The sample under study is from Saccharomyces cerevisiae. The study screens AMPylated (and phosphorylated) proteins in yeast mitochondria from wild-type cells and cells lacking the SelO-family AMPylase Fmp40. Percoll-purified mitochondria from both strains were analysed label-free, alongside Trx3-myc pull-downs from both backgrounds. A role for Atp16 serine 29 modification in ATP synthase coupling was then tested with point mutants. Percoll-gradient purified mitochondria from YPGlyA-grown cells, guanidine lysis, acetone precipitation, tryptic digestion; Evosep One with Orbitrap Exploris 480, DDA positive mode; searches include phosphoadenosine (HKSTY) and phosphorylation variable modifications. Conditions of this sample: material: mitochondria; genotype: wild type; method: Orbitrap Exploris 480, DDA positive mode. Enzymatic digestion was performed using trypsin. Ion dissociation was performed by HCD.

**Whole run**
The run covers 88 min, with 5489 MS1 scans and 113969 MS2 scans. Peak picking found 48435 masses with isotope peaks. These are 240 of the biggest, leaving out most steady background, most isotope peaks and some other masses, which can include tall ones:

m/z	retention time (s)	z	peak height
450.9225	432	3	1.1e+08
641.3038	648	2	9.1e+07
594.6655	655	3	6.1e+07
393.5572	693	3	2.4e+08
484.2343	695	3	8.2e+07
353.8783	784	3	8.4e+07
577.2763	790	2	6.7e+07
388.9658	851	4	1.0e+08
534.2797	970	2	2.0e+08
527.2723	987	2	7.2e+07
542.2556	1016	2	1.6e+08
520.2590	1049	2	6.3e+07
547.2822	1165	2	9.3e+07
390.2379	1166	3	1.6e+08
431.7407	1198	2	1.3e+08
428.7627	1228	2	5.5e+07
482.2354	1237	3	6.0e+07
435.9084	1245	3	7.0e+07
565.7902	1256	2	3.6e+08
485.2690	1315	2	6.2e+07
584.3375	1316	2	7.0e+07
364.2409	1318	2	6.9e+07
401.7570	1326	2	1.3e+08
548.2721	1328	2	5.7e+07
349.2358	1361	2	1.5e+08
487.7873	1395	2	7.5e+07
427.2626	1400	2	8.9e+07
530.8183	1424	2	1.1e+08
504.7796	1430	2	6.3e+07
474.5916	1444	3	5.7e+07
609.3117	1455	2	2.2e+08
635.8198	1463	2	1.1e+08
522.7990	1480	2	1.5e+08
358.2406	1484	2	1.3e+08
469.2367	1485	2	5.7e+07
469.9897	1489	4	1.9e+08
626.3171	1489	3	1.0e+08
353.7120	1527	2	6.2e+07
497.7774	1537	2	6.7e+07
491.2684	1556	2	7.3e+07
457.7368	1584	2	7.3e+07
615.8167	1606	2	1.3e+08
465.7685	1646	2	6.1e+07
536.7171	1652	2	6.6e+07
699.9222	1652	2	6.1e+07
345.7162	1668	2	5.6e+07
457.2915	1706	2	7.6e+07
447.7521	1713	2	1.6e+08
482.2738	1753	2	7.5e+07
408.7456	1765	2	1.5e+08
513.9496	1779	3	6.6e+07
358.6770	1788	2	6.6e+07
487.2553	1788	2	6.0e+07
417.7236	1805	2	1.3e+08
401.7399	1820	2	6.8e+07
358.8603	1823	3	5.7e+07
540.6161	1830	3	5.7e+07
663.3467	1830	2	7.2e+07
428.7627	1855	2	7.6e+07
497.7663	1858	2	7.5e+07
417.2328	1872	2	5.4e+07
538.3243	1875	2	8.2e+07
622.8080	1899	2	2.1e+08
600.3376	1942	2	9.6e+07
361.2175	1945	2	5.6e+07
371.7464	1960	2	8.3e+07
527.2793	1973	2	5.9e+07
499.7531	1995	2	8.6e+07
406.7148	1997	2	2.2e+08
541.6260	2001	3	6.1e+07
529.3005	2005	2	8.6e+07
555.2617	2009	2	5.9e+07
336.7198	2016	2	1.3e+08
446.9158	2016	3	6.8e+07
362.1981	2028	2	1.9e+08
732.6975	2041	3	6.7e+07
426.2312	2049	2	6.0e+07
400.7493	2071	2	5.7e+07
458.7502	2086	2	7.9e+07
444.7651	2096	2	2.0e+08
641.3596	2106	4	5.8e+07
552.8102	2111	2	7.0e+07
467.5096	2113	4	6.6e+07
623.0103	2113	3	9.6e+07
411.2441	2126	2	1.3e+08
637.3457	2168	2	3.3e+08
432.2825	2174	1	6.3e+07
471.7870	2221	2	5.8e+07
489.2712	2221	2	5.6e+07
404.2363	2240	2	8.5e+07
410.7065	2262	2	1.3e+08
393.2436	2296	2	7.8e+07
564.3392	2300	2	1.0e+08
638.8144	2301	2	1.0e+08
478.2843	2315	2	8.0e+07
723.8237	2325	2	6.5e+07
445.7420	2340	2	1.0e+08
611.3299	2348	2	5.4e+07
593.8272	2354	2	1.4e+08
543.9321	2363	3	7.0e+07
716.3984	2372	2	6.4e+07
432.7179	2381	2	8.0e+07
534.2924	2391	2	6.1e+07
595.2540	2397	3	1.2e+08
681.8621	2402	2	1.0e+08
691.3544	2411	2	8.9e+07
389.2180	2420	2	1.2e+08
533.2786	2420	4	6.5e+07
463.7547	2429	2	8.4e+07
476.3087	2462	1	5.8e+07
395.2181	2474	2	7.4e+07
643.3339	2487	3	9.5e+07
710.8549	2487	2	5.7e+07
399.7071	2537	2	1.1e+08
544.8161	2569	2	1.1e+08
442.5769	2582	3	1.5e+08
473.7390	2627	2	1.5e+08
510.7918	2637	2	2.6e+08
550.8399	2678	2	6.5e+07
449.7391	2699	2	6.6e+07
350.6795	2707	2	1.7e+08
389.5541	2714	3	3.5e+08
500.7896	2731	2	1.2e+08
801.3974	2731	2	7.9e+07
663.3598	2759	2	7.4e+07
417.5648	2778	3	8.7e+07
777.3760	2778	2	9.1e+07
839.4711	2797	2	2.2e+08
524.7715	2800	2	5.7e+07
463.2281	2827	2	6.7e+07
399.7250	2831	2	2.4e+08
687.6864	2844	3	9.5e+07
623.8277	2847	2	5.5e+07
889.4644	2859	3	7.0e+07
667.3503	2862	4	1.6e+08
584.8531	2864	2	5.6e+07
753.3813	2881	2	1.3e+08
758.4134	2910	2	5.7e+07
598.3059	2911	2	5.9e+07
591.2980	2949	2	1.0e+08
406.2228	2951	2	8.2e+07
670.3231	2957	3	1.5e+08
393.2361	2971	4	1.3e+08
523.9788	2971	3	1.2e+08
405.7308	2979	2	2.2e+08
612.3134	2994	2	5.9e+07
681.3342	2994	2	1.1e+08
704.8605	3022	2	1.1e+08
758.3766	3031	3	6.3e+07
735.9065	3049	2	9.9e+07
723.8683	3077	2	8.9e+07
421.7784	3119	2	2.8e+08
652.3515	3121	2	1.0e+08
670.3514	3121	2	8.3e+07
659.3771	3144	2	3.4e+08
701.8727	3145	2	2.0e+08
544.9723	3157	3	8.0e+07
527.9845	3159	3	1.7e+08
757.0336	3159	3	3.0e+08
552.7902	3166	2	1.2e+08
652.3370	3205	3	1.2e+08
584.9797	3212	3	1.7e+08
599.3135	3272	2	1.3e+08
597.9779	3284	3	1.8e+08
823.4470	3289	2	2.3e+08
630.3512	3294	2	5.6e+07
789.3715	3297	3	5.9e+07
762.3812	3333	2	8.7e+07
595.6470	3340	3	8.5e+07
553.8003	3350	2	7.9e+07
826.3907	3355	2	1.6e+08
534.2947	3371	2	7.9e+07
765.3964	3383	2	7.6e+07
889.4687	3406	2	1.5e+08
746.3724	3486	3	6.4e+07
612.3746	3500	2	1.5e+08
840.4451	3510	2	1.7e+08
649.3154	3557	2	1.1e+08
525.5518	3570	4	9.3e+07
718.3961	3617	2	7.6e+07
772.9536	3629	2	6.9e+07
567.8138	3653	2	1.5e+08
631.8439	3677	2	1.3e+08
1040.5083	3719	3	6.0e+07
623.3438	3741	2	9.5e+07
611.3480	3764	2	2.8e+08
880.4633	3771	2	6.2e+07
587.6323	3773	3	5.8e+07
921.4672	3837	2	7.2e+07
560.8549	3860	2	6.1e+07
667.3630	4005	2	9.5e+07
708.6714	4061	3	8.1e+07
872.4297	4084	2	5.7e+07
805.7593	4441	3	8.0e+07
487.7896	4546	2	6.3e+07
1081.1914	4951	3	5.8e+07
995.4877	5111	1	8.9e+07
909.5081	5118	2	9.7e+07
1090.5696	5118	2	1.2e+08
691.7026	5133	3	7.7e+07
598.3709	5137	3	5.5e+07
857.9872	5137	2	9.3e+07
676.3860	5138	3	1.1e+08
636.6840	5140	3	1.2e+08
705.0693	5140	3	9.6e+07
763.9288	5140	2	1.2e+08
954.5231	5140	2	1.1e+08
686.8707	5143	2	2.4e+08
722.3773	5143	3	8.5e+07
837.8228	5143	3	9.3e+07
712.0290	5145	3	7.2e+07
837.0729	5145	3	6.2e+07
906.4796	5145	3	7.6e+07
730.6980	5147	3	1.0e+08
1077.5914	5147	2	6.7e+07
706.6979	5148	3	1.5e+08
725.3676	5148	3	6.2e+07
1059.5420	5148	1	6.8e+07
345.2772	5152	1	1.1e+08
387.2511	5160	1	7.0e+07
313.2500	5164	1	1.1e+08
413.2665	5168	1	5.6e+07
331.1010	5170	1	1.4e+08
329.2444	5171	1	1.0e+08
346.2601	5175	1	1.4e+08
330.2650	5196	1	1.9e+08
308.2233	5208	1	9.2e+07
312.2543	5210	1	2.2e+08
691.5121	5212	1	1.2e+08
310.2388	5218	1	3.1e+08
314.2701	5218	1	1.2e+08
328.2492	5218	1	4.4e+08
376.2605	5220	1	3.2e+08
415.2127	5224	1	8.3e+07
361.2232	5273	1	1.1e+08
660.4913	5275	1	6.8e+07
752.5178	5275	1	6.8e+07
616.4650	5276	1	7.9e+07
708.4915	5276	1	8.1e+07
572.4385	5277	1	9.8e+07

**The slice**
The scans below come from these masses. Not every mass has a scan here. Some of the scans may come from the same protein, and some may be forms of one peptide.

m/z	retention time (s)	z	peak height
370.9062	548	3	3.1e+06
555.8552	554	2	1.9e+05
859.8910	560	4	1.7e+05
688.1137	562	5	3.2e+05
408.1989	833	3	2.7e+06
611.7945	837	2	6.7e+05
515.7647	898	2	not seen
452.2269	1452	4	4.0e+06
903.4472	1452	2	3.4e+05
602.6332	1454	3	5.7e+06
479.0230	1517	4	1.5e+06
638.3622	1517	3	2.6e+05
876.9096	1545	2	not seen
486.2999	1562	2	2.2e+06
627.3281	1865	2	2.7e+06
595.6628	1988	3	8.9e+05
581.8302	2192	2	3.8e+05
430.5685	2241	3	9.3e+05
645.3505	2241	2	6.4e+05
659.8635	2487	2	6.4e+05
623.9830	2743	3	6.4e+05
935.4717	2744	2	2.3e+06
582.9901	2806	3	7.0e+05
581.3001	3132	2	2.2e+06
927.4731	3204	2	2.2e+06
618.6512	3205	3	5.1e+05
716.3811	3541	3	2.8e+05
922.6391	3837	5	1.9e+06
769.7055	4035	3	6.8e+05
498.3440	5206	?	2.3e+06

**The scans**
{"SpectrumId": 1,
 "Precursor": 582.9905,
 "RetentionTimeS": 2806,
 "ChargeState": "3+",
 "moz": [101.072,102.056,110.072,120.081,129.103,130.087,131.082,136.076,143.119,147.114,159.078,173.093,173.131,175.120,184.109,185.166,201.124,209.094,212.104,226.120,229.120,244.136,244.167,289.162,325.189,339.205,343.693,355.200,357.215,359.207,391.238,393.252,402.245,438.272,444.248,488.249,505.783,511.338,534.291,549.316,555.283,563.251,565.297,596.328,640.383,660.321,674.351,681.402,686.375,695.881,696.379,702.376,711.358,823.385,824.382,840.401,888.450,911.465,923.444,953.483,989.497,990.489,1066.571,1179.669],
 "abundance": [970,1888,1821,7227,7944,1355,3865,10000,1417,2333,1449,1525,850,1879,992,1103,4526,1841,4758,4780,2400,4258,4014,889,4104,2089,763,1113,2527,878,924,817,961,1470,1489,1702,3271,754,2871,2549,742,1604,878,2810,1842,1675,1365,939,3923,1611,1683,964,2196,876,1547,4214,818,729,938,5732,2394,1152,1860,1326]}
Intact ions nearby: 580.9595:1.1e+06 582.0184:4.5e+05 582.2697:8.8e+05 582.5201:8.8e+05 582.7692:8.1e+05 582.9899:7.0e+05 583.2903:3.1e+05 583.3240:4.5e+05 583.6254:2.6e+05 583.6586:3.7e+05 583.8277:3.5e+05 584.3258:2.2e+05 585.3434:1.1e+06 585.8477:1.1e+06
Assignments: [(175.120, "y1 +R"), (289.162, "y2 +N"), (402.245, "y3 +L"), (596.328, "y5 +GH"), (711.358, "y6 +D"), (840.401, "y7 +E"), (953.483, "y8 +L"), (1066.571, "y9 +L"), (1179.669, "y10 +L"), (695.881, "y12++ +PN"), (357.215, "b3 +DKI"), (681.402, "b6 +PNL"), (823.385, "y7-NH3"), (226.120, "b2-H2O"), (339.205, "b3-H2O"), (325.189, "internal IPN"), (438.272, "internal IPNL"), (102.056, "E immonium"), (110.072, "H immonium"), (696.379, "y12++ M+1")]
Interpretation: DKIPNLLLEDGHLNR
Confidence: almost certain, 99%

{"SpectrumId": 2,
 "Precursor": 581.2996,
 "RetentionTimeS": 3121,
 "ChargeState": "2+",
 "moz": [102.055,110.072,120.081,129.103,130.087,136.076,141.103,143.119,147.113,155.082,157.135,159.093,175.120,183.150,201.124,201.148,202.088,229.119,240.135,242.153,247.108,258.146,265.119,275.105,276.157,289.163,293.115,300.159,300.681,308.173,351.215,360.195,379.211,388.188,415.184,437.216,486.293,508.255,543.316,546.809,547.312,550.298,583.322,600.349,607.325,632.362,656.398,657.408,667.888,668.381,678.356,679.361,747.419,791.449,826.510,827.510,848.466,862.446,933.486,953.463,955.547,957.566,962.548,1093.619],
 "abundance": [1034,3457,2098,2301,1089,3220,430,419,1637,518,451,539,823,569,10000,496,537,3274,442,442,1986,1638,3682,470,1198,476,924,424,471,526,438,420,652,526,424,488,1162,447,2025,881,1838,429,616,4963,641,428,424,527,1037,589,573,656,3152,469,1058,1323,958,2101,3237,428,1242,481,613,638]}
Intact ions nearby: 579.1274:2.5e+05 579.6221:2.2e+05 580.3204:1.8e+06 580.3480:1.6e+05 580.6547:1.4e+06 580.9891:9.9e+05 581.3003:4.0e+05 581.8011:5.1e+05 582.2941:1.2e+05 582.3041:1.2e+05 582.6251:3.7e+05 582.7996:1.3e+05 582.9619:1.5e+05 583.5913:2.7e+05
Assignments: [(175.120, "y1 +R"), (289.163, "y2 +N"), (600.349, "y5 +PTL"), (300.681, "y5++"), (747.419, "y6 +F"), (862.446, "y7 +D"), (933.486, "y8 +A"), (229.119, "b2 +DI"), (300.159, "b3 +A"), (415.184, "b4 +D"), (583.322, "y5-NH3"), (201.124, "a2"), (120.081, "F immonium")]
Interpretation: DIADFPTLNR
Confidence: almost certain, 99%
Probably mixed in: EYIAGIHEGLLGPIEK, 3+, precursor 580.32. Ions: y1 147.113, y2 276.157, b2 293.115, y4 486.293, y5 543.316, y6 656.398, y8 826.510, y9 955.547

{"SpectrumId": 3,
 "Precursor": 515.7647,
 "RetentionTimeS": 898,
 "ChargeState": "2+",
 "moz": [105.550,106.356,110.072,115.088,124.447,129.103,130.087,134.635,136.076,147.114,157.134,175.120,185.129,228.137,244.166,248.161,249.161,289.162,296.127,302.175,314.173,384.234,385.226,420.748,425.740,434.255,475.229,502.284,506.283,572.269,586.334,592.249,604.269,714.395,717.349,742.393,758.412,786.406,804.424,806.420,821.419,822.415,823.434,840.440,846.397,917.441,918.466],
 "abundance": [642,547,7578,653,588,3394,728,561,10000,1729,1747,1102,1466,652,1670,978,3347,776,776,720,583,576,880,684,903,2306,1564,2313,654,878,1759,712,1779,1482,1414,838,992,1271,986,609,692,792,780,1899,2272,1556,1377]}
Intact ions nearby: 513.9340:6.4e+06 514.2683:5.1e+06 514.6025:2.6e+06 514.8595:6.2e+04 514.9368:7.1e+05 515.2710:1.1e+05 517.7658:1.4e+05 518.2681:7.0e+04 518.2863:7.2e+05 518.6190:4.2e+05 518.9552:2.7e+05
Assignments: [(175.120, "y1 +R"), (289.162, "y2 +N"), (475.229, "y4 +GE"), (604.269, "y5 +E"), (717.349, "y6 +L"), (846.397, "y7 +E"), (917.441, "y8 +A"), (185.129, "b2 +IA"), (314.173, "b3 +E"), (157.134, "a2")]
Interpretation: IAELEGENR
Confidence: almost certain, 99%

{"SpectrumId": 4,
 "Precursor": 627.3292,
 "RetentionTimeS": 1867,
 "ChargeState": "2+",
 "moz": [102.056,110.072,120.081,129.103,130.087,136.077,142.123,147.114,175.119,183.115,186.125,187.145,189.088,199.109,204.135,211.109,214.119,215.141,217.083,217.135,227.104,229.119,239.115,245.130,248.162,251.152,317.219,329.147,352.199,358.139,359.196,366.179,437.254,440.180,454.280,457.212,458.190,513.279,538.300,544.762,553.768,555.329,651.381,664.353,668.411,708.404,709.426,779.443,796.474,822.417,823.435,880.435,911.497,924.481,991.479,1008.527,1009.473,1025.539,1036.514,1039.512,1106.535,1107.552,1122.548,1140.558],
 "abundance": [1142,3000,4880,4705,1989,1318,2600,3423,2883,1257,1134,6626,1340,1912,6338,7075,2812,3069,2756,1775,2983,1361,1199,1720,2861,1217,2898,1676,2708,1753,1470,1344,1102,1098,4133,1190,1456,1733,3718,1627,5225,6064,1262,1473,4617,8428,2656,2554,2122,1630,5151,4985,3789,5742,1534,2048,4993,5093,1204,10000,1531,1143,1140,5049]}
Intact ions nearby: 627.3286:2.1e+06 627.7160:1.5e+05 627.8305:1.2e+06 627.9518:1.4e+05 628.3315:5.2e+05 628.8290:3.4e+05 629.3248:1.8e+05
Assignments: [(147.114, "y1 +K"), (204.135, "y2 +G"), (317.219, "y3 +I"), (454.280, "y4 +H"), (555.329, "y5 +T"), (668.411, "y6 +I"), (796.474, "y7 +Q"), (911.497, "y8 +D"), (1025.539, "y9 +N"), (513.279, "y9++"), (229.119, "b2 +[Acetyl]-SV"), (458.190, "b4 +ND"), (1107.552, "b10"), (129.103, "y1-H2O"), (130.087, "y1-NH3"), (186.125, "y2-H2O"), (437.254, "y4-NH3"), (538.300, "y5-NH3"), (651.381, "y6-NH3"), (779.443, "y7-NH3"), (1008.527, "y9-NH3"), (211.109, "b2-H2O"), (440.180, "b4-H2O"), (102.056, "a1"), (329.147, "internal VND"), (352.199, "internal ITH"), (358.139, "internal NDQ"), (110.072, "H immonium")]
Interpretation: [Acetyl]-SVNDQITHIGK
Confidence: almost certain, 99%

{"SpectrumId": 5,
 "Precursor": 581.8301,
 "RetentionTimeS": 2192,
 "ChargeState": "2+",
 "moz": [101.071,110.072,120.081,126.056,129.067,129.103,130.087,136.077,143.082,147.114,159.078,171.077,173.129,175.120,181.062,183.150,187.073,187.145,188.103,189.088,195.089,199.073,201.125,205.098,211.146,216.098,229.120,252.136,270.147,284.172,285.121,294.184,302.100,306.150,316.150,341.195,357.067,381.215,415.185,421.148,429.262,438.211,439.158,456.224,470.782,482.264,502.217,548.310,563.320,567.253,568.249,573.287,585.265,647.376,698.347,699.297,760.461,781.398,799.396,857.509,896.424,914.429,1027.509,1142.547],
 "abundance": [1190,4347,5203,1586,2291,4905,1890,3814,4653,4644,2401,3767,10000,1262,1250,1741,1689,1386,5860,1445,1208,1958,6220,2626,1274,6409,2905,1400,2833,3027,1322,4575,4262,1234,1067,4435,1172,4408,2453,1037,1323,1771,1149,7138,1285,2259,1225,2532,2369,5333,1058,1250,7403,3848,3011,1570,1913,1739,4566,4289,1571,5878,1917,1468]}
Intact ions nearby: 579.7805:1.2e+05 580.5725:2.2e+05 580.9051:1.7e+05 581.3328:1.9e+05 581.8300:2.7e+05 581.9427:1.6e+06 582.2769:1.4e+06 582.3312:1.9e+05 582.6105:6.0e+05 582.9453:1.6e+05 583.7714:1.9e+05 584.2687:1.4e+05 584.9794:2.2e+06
Assignments: [(147.114, "y1 +K"), (548.310, "y6"), (647.376, "y7 +V"), (857.509, "y9 +IP"), (429.262, "y9++"), (159.078, "b2 +TG"), (306.150, "b3 +F"), (129.103, "y1-H2O"), (130.087, "y1-NH3"), (120.081, "F immonium")]
Interpretation: TGFIPVSIGGSK
Confidence: more likely than not, 65%
Other contenders: TGFPIVSIGGSK (less likely, 25%)

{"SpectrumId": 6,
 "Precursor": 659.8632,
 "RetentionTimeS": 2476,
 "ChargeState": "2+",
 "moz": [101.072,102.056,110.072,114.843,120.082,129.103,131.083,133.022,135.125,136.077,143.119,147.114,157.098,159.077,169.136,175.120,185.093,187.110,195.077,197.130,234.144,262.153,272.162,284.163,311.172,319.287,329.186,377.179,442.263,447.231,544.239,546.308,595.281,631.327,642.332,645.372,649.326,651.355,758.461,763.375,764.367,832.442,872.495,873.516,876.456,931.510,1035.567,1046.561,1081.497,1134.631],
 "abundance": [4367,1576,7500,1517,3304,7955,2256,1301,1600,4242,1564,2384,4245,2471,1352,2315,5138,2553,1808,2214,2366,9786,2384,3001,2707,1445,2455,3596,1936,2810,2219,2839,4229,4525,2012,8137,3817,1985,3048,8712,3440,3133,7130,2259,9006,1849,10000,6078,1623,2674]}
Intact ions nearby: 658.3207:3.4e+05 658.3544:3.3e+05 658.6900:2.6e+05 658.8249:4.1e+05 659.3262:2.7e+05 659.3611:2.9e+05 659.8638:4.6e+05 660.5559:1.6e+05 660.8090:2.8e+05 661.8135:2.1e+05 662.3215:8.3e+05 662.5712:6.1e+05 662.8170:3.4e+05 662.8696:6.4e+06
Assignments: [(175.120, "y1 +R"), (262.153, "y2 +S"), (546.308, "y5 +VAN"), (645.372, "y6 +V"), (758.461, "y7 +I"), (1035.567, "y9 +YN"), (1134.631, "y10 +V"), (185.093, "b2 +SP"), (284.163, "b3 +V"), (447.231, "b4 +Y"), (872.495, "b8"), (544.239, "b5-NH3"), (157.098, "a2"), (651.355, "precursor-NH3++"), (136.077, "Y immonium")]
Interpretation: SPVYNIVVANSR
Confidence: almost certain, 99%

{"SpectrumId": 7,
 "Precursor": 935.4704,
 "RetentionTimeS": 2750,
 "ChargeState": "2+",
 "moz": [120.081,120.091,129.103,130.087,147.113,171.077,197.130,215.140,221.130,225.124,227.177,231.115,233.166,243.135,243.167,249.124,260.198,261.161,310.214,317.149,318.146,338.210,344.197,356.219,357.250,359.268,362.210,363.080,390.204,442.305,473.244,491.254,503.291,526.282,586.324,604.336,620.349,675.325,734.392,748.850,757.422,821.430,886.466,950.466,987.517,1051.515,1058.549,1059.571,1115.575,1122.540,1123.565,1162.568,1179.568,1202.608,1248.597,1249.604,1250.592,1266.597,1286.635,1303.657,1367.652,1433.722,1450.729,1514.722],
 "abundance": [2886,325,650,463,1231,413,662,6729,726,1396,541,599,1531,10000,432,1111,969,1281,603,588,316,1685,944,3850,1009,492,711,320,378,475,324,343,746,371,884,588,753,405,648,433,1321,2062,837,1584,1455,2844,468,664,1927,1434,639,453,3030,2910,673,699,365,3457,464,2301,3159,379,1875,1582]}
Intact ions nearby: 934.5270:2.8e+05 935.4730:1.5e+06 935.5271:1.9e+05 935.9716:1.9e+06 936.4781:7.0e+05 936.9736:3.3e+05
Assignments: [(147.113, "y1 +K"), (260.198, "y2 +L"), (359.268, "y3 +V"), (620.349, "y5 +NM[Oxidation]"), (734.392, "y6 +N"), (821.430, "y7 +S"), (950.466, "y8 +E"), (1051.515, "y9 +T"), (1122.540, "y10 +A"), (1179.568, "y11 +G"), (1266.597, "y12 +S"), (1367.652, "y13 +T"), (1514.722, "y14 +F"), (243.135, "b2 +EI"), (356.219, "b3 +I"), (503.291, "b4 +F"), (604.336, "b5 +T"), (1250.592, "b12"), (129.103, "y1-H2O"), (130.087, "y1-NH3"), (243.167, "y2-NH3"), (442.305, "y4-CH4SO"), (757.422, "y7-CH4SO"), (886.466, "y8-CH4SO"), (987.517, "y9-CH4SO"), (1058.549, "y10-CH4SO"), (1115.575, "y11-CH4SO"), (1202.608, "y12-CH4SO"), (1248.597, "y12-H2O"), (1303.657, "y13-CH4SO"), (675.325, "y13-H2O++"), (1450.729, "y14-CH4SO"), (748.850, "y14-H2O++"), (225.124, "b2-H2O"), (338.210, "b3-H2O"), (586.324, "b5-H2O"), (215.140, "a2"), (221.130, "internal FT-CO"), (227.177, "internal II"), (231.115, "internal FT-H2O"), (233.166, "internal IF-CO"), (249.124, "internal FT"), (261.161, "internal IF"), (317.149, "internal TSGA"), (344.197, "internal IFT-H2O"), (362.210, "internal IFT"), (120.081, "F immonium"), (1249.604, "y12-H2O M+1")]
Interpretation: EIIFTSGATESNNM[Oxidation]VLK
Confidence: almost certain, 99%

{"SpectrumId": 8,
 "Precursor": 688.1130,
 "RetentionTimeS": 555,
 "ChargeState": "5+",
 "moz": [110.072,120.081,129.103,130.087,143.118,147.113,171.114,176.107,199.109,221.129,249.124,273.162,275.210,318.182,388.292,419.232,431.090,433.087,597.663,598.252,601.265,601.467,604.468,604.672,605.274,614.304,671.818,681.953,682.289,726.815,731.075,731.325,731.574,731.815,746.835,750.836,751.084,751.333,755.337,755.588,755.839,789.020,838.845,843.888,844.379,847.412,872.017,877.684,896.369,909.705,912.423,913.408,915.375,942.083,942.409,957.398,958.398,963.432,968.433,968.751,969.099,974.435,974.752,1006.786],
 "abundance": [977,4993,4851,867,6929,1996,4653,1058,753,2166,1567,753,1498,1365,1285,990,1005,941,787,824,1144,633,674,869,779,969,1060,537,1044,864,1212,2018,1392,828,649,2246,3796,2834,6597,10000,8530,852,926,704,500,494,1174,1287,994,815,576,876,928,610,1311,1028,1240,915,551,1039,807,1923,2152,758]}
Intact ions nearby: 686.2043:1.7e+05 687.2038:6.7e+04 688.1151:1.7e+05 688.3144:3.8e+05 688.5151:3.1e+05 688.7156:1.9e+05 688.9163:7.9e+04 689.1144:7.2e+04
Assignments: [(147.113, "y1 +K"), (275.210, "y2 +K"), (388.292, "y3 +I"), (847.412, "y7"), (614.304, "y10++ +HDK"), (671.818, "y11++ +D"), (843.888, "y14++ +TQD"), (912.423, "y15++ +H"), (789.020, "y20+++"), (942.083, "y25+++"), (974.435, "y26+++ +P"), (1006.786, "y27+++ +P"), (171.114, "b2 +AV"), (318.182, "b3 +F"), (419.232, "b4 +T"), (129.103, "y1-H2O"), (130.087, "y1-NH3"), (143.118, "a2"), (110.072, "H immonium"), (120.081, "F immonium")]
Interpretation: AVFTPPSGNSNSTDHTHTQDDHDKDDNDIKK
Confidence: highly likely, 90%

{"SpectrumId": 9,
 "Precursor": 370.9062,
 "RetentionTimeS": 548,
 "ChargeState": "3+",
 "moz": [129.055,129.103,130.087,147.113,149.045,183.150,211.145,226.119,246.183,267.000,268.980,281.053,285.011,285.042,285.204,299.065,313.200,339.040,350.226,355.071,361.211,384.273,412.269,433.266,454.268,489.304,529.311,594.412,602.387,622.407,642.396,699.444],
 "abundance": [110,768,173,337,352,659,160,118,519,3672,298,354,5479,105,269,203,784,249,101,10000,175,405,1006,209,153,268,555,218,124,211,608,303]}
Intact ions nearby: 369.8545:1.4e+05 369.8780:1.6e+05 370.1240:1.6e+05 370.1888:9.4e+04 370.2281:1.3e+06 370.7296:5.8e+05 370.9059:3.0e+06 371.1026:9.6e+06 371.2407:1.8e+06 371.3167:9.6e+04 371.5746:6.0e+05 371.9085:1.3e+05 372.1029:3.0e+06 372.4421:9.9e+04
Assignments: [(147.113, "y1 +K"), (246.183, "y2 +V"), (361.211, "y3 +D"), (489.304, "y4 +K"), (602.387, "y5 +I"), (699.444, "y6 +P"), (350.226, "y6++"), (313.200, "b3 +RGV"), (412.269, "b4 +V"), (622.407, "b6 +PI"), (433.266, "b8++ +KD"), (129.103, "y1-H2O"), (130.087, "y1-NH3"), (285.204, "a3"), (384.273, "a4"), (594.412, "a6")]
Interpretation: RGVVPIKDVK
Confidence: almost certain, 99%

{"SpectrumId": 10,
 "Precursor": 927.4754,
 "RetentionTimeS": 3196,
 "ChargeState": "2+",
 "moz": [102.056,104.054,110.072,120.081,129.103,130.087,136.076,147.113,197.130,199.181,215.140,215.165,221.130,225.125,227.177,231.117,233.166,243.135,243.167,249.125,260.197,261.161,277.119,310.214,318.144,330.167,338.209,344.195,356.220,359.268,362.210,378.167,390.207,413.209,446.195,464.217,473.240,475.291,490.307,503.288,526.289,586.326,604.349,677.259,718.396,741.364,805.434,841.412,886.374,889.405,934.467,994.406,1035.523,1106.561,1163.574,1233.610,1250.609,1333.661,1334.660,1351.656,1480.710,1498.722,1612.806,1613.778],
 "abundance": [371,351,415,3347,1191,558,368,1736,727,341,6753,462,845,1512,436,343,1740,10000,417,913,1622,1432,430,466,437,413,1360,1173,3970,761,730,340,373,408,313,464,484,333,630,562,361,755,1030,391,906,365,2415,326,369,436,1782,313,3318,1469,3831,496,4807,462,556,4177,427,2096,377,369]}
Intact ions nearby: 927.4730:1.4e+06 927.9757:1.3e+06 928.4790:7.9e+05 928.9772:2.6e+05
Compared with scan 7, the neutral mass is about 15.99 Da lighter. Recurring here: scan 7's b2, b3, b4, b12, y1, y2 and y3. Moved by the same mass: scan 7's y5 to 604.349, y6 to 718.396, y7 to 805.434, y8 to 934.467, y9 to 1035.523.
Assignments: [(147.113, "y1 +K"), (260.197, "y2 +L"), (359.268, "y3 +V"), (490.307, "y4 +M"), (604.349, "y5 +N"), (718.396, "y6 +N"), (805.434, "y7 +S"), (934.467, "y8 +E"), (1035.523, "y9 +T"), (1106.561, "y10 +A"), (1163.574, "y11 +G"), (1351.656, "y13 +TS"), (1498.722, "y14 +F"), (243.135, "b2 +EI"), (356.220, "b3 +I"), (503.288, "b4 +F"), (1250.609, "b12"), (129.103, "y1-H2O"), (130.087, "y1-NH3"), (243.167, "y2-NH3"), (1333.661, "y13-H2O"), (1480.710, "y14-H2O"), (741.364, "y14-NH3++"), (225.125, "b2-H2O"), (338.209, "b3-H2O"), (586.326, "b5-H2O"), (102.056, "a1"), (215.140, "a2"), (475.291, "a4"), (199.181, "internal II-CO"), (221.130, "internal FT-CO"), (227.177, "internal II"), (231.117, "internal MV"), (233.166, "internal IF-CO"), (249.125, "internal FT"), (261.161, "internal IF"), (362.210, "internal IFT"), (104.054, "M immonium"), (120.081, "F immonium"), (1334.660, "y13-H2O M+1")]
Interpretation: EIIFTSGATESNNMVLK
Confidence: almost certain, 99%

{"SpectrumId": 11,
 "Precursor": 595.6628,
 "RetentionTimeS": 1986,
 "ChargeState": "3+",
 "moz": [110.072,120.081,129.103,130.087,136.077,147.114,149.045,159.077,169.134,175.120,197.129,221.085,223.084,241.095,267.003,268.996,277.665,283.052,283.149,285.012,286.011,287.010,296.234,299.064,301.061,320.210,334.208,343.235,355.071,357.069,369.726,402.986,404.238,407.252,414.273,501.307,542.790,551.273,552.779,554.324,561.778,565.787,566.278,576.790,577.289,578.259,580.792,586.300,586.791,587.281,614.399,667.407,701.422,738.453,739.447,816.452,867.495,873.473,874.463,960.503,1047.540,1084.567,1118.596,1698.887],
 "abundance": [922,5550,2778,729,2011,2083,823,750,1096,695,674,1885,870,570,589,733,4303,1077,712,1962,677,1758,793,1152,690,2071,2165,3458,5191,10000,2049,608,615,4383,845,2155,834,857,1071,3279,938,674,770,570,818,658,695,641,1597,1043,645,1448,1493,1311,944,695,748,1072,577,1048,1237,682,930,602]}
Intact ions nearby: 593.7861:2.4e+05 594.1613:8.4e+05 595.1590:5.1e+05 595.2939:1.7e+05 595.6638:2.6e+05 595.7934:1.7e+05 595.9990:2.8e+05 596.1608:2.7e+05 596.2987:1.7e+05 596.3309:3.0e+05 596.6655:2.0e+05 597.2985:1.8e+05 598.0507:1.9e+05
Assignments: [(147.114, "y1 +K"), (343.235, "y3 +PV"), (414.273, "y4 +A"), (501.307, "y5 +S"), (614.399, "y6 +I"), (701.422, "y7 +S"), (816.452, "y8 +D"), (873.473, "y9 +G"), (960.503, "y10 +S"), (1047.540, "y11 +S"), (407.252, "b3 +RLH"), (554.324, "b4 +F"), (277.665, "b4++"), (667.407, "b5 +L"), (334.208, "b5++"), (738.453, "b6 +A"), (369.726, "b6++"), (1084.567, "b10"), (542.790, "b10++"), (586.300, "b11++ +S"), (129.103, "y1-H2O"), (130.087, "y1-NH3"), (551.273, "y12-NH3++"), (404.238, "b7-H2O++"), (577.289, "b11-H2O++"), (159.077, "internal AS"), (169.134, "internal PV-CO"), (197.129, "internal PV"), (110.072, "H immonium"), (120.081, "F immonium")]
Interpretation: RLHFLASSGDSISAPVK
Confidence: almost certain, 99%

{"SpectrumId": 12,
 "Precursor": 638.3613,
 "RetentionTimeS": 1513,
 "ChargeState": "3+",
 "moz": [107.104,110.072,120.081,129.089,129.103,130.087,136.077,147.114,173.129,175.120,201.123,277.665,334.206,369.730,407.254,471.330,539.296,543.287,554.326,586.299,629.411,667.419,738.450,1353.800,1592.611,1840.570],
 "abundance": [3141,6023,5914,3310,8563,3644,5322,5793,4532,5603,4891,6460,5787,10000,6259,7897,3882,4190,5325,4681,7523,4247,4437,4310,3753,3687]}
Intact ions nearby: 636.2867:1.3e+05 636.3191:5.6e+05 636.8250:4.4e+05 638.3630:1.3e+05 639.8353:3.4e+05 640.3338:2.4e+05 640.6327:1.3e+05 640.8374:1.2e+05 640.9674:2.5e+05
Relative to scan 11, the neutral mass is about 128.10 Da heavier. Shared peaks include scan 11's b4, b4++, b5, b5++, b6, b6++, b11++ and y1. Moved by the same mass: scan 11's y3 to 471.330 (y4 here), y5 to 629.411 (y6 here).
Assignments: [(147.114, "y1 +K"), (471.330, "y4 +PVK"), (629.411, "y6 +SA"), (407.254, "b3 +RLH"), (554.326, "b4 +F"), (277.665, "b4++"), (667.419, "b5 +L"), (334.206, "b5++"), (738.450, "b6 +A"), (369.730, "b6++"), (586.299, "b11++"), (129.103, "y1-H2O"), (130.087, "y1-NH3"), (173.129, "internal SI-CO"), (201.123, "internal SI"), (110.072, "H immonium"), (120.081, "F immonium")]
Interpretation: RLHFLASSGDSISAPVKK
Confidence: highly likely, 90%

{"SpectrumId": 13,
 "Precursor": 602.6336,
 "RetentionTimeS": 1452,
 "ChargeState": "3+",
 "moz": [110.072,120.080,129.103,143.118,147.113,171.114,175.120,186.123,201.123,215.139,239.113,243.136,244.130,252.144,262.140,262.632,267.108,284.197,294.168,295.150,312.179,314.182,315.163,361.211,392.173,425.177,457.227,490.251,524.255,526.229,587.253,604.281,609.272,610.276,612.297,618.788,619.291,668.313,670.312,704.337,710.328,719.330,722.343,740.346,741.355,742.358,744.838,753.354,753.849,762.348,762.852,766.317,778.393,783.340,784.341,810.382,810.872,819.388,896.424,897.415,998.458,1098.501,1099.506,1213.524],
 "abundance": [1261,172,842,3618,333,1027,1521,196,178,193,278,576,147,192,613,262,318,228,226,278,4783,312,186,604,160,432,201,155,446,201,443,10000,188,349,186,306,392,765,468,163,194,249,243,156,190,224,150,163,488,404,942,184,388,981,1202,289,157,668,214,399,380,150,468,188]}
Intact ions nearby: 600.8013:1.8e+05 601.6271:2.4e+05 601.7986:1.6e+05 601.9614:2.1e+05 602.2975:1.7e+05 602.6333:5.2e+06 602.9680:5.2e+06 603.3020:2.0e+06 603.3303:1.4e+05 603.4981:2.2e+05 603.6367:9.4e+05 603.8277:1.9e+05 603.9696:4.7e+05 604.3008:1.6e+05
Assignments: [(175.120, "y1 +R"), (312.179, "y2 +H"), (524.255, "y4 +PD"), (262.632, "y4++"), (668.313, "y6 +GS"), (783.340, "y7 +N[Deamidated]"), (392.173, "y7++"), (896.424, "y8 +L"), (171.114, "b2 +GL"), (284.197, "b3 +L"), (294.168, "y2-H2O"), (295.150, "y2-NH3"), (766.317, "y7-NH3"), (143.118, "a2"), (425.177, "internal SAEH"), (110.072, "H immonium")]
Interpretation: GLLSAEHTTLN[Deamidated]GSPDHR
Confidence: almost certain, 99%

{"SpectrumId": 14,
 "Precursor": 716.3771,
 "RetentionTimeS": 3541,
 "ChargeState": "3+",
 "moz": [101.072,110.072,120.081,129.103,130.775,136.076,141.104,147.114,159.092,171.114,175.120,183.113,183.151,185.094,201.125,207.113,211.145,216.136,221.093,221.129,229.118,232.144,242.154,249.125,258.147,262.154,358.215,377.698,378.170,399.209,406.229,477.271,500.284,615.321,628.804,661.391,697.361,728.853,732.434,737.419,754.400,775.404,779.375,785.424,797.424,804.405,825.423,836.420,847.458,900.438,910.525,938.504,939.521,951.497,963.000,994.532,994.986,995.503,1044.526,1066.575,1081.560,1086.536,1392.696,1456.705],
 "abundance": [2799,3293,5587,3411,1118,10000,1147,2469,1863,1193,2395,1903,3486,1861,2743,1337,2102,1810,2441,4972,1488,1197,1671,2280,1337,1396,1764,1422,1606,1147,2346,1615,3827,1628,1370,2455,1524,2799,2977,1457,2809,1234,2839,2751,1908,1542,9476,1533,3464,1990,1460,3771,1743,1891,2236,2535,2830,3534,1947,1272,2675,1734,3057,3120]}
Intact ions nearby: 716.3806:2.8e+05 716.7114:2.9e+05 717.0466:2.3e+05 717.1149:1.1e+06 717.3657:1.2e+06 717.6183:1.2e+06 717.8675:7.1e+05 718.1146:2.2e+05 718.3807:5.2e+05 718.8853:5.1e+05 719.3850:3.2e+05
Assignments: [(147.114, "y1 +K"), (406.229, "y4 +TGT"), (477.271, "y5 +A"), (661.391, "y7 +AL"), (732.434, "y8 +A"), (847.458, "y9 +D"), (994.532, "y10 +F"), (1081.560, "y11 +S"), (249.125, "b4++"), (697.361, "b6 +SI"), (754.400, "b7 +G"), (377.698, "b7++"), (825.423, "b8 +A"), (938.504, "b9 +L"), (1066.575, "b10 +Q"), (779.375, "b15++"), (129.103, "y1-H2O"), (258.147, "internal SIG"), (101.072, "Q immonium"), (120.081, "F immonium")]
Interpretation: NERPSIGALQSFDAALATGTK
Confidence: almost certain, 99%

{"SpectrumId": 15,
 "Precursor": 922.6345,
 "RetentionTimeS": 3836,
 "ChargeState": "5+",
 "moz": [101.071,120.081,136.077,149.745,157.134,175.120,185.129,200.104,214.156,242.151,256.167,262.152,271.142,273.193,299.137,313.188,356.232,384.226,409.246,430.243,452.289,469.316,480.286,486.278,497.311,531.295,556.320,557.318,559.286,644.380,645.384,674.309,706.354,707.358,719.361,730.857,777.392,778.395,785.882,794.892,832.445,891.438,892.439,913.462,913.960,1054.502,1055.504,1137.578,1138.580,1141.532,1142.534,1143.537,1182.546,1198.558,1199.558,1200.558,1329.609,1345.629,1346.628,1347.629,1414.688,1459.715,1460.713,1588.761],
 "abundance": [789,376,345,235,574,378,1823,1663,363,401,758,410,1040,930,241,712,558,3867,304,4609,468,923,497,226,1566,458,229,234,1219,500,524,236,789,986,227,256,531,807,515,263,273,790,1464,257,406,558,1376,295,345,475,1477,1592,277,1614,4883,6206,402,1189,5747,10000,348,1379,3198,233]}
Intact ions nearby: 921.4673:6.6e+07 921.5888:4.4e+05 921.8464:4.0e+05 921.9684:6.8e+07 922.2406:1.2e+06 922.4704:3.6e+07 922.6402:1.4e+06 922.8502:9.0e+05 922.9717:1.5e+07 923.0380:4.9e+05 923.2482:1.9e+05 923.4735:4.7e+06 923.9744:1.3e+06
Assignments: no assignments
Interpretation: none found
Several fragments fit a peptide of similar m/z: LAAQIFGSYNAFEPASR, 2+, precursor 921.46. Ions: y1 175.120, b2 185.129, b3 256.167, y2 262.152, b4 384.226, y4 430.243, b5 497.311, y5 559.286, b6 644.380, y6 706.354, y7 777.392, y8 891.438, y9 1054.502, y10 1141.532

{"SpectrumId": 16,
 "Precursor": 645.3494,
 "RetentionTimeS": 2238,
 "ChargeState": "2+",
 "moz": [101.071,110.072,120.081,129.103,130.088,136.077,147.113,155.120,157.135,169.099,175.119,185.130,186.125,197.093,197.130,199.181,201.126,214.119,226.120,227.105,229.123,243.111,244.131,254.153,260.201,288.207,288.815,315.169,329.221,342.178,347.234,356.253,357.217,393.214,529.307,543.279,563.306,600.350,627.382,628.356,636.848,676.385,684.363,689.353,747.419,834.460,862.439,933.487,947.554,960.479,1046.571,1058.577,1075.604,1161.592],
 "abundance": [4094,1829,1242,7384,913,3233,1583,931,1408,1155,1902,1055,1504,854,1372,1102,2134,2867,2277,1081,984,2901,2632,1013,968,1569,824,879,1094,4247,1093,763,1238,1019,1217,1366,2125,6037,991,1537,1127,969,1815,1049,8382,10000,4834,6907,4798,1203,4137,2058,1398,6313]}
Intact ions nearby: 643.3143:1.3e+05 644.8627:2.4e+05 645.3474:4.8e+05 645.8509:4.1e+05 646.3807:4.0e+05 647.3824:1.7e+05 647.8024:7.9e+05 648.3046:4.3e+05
Against scan 2, this peptide measures about 128.10 Da heavier. Recurring here: scan 2's y1, y5, y6, y7 and y8. Moved by the same mass: scan 2's b2 to 357.217 (b3 here), b4 to 543.279 (b5 here).
Assignments: [(175.119, "y1 +R"), (600.350, "y5"), (747.419, "y6 +F"), (862.439, "y7 +D"), (933.487, "y8 +A"), (1046.571, "y9 +I"), (1161.592, "y10 +D"), (244.131, "b2 +KD"), (357.217, "b3 +I"), (543.279, "b5 +AD"), (226.120, "b2-H2O"), (227.105, "b2-NH3"), (329.221, "a3"), (120.081, "F immonium")]
Interpretation: KDIADFPTLNR
Confidence: almost certain, 99%

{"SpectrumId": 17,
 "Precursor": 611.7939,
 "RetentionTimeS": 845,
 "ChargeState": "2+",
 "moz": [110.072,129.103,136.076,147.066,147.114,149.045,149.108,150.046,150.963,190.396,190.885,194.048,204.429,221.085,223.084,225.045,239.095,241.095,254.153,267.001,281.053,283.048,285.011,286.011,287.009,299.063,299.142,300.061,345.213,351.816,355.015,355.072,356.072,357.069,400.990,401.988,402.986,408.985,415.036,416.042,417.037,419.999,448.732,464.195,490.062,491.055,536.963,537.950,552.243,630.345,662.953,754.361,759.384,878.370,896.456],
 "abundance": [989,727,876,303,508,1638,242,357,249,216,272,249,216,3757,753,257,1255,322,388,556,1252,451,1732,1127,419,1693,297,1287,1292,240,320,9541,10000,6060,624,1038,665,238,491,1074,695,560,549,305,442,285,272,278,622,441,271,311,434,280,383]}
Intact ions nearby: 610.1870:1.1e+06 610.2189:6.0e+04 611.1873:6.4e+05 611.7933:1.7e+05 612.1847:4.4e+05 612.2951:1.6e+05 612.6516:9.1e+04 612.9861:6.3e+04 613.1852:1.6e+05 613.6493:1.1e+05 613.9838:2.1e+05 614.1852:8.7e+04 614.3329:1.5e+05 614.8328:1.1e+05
Assignments: [(147.114, "y1 +K"), (345.213, "y3 +PT"), (630.345, "y6 +GID"), (759.384, "y7 +E"), (896.456, "y8 +H"), (448.732, "y8++"), (464.195, "b3 +YYH"), (878.370, "b7"), (129.103, "y1-H2O"), (299.142, "a2"), (110.072, "H immonium"), (136.076, "Y immonium")]
Interpretation: YYHEGIDPTK
Confidence: highly likely, 90%

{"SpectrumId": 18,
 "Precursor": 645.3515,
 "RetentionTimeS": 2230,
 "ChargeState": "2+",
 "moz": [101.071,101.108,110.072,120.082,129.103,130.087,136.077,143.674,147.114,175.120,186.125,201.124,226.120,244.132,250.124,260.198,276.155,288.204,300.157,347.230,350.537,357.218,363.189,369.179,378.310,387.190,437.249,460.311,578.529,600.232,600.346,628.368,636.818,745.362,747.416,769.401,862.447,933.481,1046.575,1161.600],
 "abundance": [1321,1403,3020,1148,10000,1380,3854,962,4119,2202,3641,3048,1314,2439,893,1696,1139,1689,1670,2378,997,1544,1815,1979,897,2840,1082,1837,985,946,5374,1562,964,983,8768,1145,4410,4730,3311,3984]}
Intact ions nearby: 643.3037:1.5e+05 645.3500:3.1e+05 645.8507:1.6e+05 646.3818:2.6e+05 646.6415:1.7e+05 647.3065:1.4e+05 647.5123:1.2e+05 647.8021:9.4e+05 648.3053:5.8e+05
The same precursor as scan 16 and at about the same time. The peaks in common include scan 16's b3, y1, y5, y6, y7, y8, y9 and y10.
Assignments: [(175.120, "y1 +R"), (600.346, "y5"), (747.416, "y6 +F"), (862.447, "y7 +D"), (933.481, "y8 +A"), (1046.575, "y9 +I"), (1161.600, "y10 +D"), (244.132, "b2 +KD"), (357.218, "b3 +I"), (226.120, "b2-H2O"), (769.401, "b7-H2O"), (101.108, "a1"), (300.157, "internal DIA"), (120.082, "F immonium")]
Interpretation: KDIADFPTLNR
Confidence: almost certain, 99%

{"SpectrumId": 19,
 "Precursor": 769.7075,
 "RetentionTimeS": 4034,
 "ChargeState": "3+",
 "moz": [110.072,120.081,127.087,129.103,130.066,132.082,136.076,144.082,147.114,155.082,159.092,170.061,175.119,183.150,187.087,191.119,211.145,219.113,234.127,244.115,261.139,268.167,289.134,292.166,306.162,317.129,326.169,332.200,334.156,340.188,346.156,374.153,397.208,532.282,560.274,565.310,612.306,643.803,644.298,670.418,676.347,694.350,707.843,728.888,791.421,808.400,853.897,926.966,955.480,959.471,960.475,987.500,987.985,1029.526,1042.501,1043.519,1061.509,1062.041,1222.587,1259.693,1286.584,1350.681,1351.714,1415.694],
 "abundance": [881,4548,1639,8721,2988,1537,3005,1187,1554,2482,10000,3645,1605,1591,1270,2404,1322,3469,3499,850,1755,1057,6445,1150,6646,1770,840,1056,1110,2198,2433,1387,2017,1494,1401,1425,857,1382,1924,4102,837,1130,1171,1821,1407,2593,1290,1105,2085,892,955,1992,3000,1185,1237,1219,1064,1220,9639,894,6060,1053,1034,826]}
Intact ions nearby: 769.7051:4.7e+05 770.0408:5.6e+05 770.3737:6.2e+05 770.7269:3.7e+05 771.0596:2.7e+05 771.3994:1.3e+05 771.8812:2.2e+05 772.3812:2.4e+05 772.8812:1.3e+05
Assignments: [(175.119, "y1 +R"), (565.310, "y4 +YLN"), (694.350, "y5 +E"), (808.400, "y6 +N"), (955.480, "y7 +F"), (1042.501, "y8 +S"), (1286.584, "y10 +PM[Oxidation]"), (643.803, "y10++"), (707.843, "y11++ +K"), (853.897, "y13++ +EY"), (334.156, "b2 +WF"), (676.347, "y5-H2O"), (1222.587, "y10-CH4SO"), (1350.681, "y11-CH4SO"), (306.162, "a2"), (268.167, "internal GPL"), (340.188, "internal PLE"), (397.208, "internal GPLE"), (120.081, "F immonium"), (136.076, "Y immonium"), (159.092, "W immonium")]
Interpretation: WFGPLEYKPM[Oxidation]SFNEYLNR
Confidence: almost certain, 99%

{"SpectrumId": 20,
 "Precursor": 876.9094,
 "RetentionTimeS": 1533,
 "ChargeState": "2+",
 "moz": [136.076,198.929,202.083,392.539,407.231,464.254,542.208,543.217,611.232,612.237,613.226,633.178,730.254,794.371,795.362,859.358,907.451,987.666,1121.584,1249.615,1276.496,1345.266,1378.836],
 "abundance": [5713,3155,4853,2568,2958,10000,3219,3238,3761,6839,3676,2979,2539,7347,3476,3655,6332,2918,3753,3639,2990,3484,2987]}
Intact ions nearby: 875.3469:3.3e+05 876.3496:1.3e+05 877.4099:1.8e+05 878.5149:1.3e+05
Assignments: [(407.231, "y3 +PYK"), (464.254, "y4 +G"), (794.371, "y7 +TNN[Deamidated]"), (907.451, "y8 +L"), (1249.615, "y11 +QDV"), (202.083, "b2 +SN"), (136.076, "Y immonium")]
Interpretation: SNSNTQDVLTNN[Deamidated]GPYK
Confidence: highly likely, 85%
Other contenders: SNSNTQDVLTN[Deamidated]NGPYK (less likely, 5%)

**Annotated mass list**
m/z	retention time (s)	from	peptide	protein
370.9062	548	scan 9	RGVVPIKDVK	MRPS16
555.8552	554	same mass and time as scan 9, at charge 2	RGVVPIKDVK	MRPS16
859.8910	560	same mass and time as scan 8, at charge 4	AVFTPPSGNSNSTDHTHTQDDHDKDDNDIKK	MGR1
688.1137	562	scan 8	AVFTPPSGNSNSTDHTHTQDDHDKDDNDIKK	MGR1
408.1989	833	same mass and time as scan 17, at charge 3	YYHEGIDPTK	MGR1
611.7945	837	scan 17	YYHEGIDPTK	MGR1
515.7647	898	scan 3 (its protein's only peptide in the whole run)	IAELEGENR	FAR8 (rests on one peptide)
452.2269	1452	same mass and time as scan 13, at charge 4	GLLSAEHTTLN[Deamidated]GSPDHR	NFS1
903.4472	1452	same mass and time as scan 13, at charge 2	GLLSAEHTTLN[Deamidated]GSPDHR	NFS1
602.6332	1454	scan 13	GLLSAEHTTLN[Deamidated]GSPDHR	NFS1
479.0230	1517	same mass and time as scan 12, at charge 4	RLHFLASSGDSISAPVKK	MGR1
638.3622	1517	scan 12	RLHFLASSGDSISAPVKK	MGR1
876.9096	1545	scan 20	SNSNTQDVLTNN[Deamidated]GPYK (site uncertain)	MDV1
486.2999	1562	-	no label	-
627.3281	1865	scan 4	[Acetyl]-SVNDQITHIGK	MDV1
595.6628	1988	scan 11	RLHFLASSGDSISAPVK	MGR1
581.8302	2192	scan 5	TGFIPVSIGGSK (uncertain)	ERG8, if the peptide is right
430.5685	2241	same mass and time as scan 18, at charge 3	KDIADFPTLNR	MGR1
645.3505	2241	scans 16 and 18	KDIADFPTLNR	MGR1
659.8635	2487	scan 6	SPVYNIVVANSR	MRPS16
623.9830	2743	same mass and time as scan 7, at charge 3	EIIFTSGATESNNM[Oxidation]VLK	NFS1
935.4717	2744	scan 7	EIIFTSGATESNNM[Oxidation]VLK	NFS1
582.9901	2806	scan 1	DKIPNLLLEDGHLNR	CAB5
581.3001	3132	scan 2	DIADFPTLNR	MGR1
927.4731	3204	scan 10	EIIFTSGATESNNMVLK	NFS1
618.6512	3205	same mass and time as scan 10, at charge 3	EIIFTSGATESNNMVLK	NFS1
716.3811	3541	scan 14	NERPSIGALQSFDAALATGTK	MDV1
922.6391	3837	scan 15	no label	-
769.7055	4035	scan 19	WFGPLEYKPM[Oxidation]SFNEYLNR	MGR1
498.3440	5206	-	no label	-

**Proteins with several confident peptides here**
- Scans 2, 8, 11, 12, 16, 17, 18 and 19: 7 peptides of Mitochondrial inner membrane i-AAA protease supercomplex subunit MGR1 (MGR1, P25573). These scans cover residues 2-32, 114-124, 199-208, 247-264 and 320-337 of its 417 residues.
- Scans 4, 14 and 20: 3 peptides of Mitochondrial division protein 1 (MDV1, P47025). These scans cover residues 2-12, 27-42 and 564-584 of its 714 residues.
- Scans 6 and 9: 2 peptides of Small ribosomal subunit protein bS16m (MRPS16, Q02608). These scans cover residues 18-29 and 57-66 of its 121 residues.
- Scans 7, 10 and 13: 2 peptides of Cysteine desulfurase, mitochondrial (NFS1, P25374). These scans cover residues 161-177 and 373-389 of its 497 residues.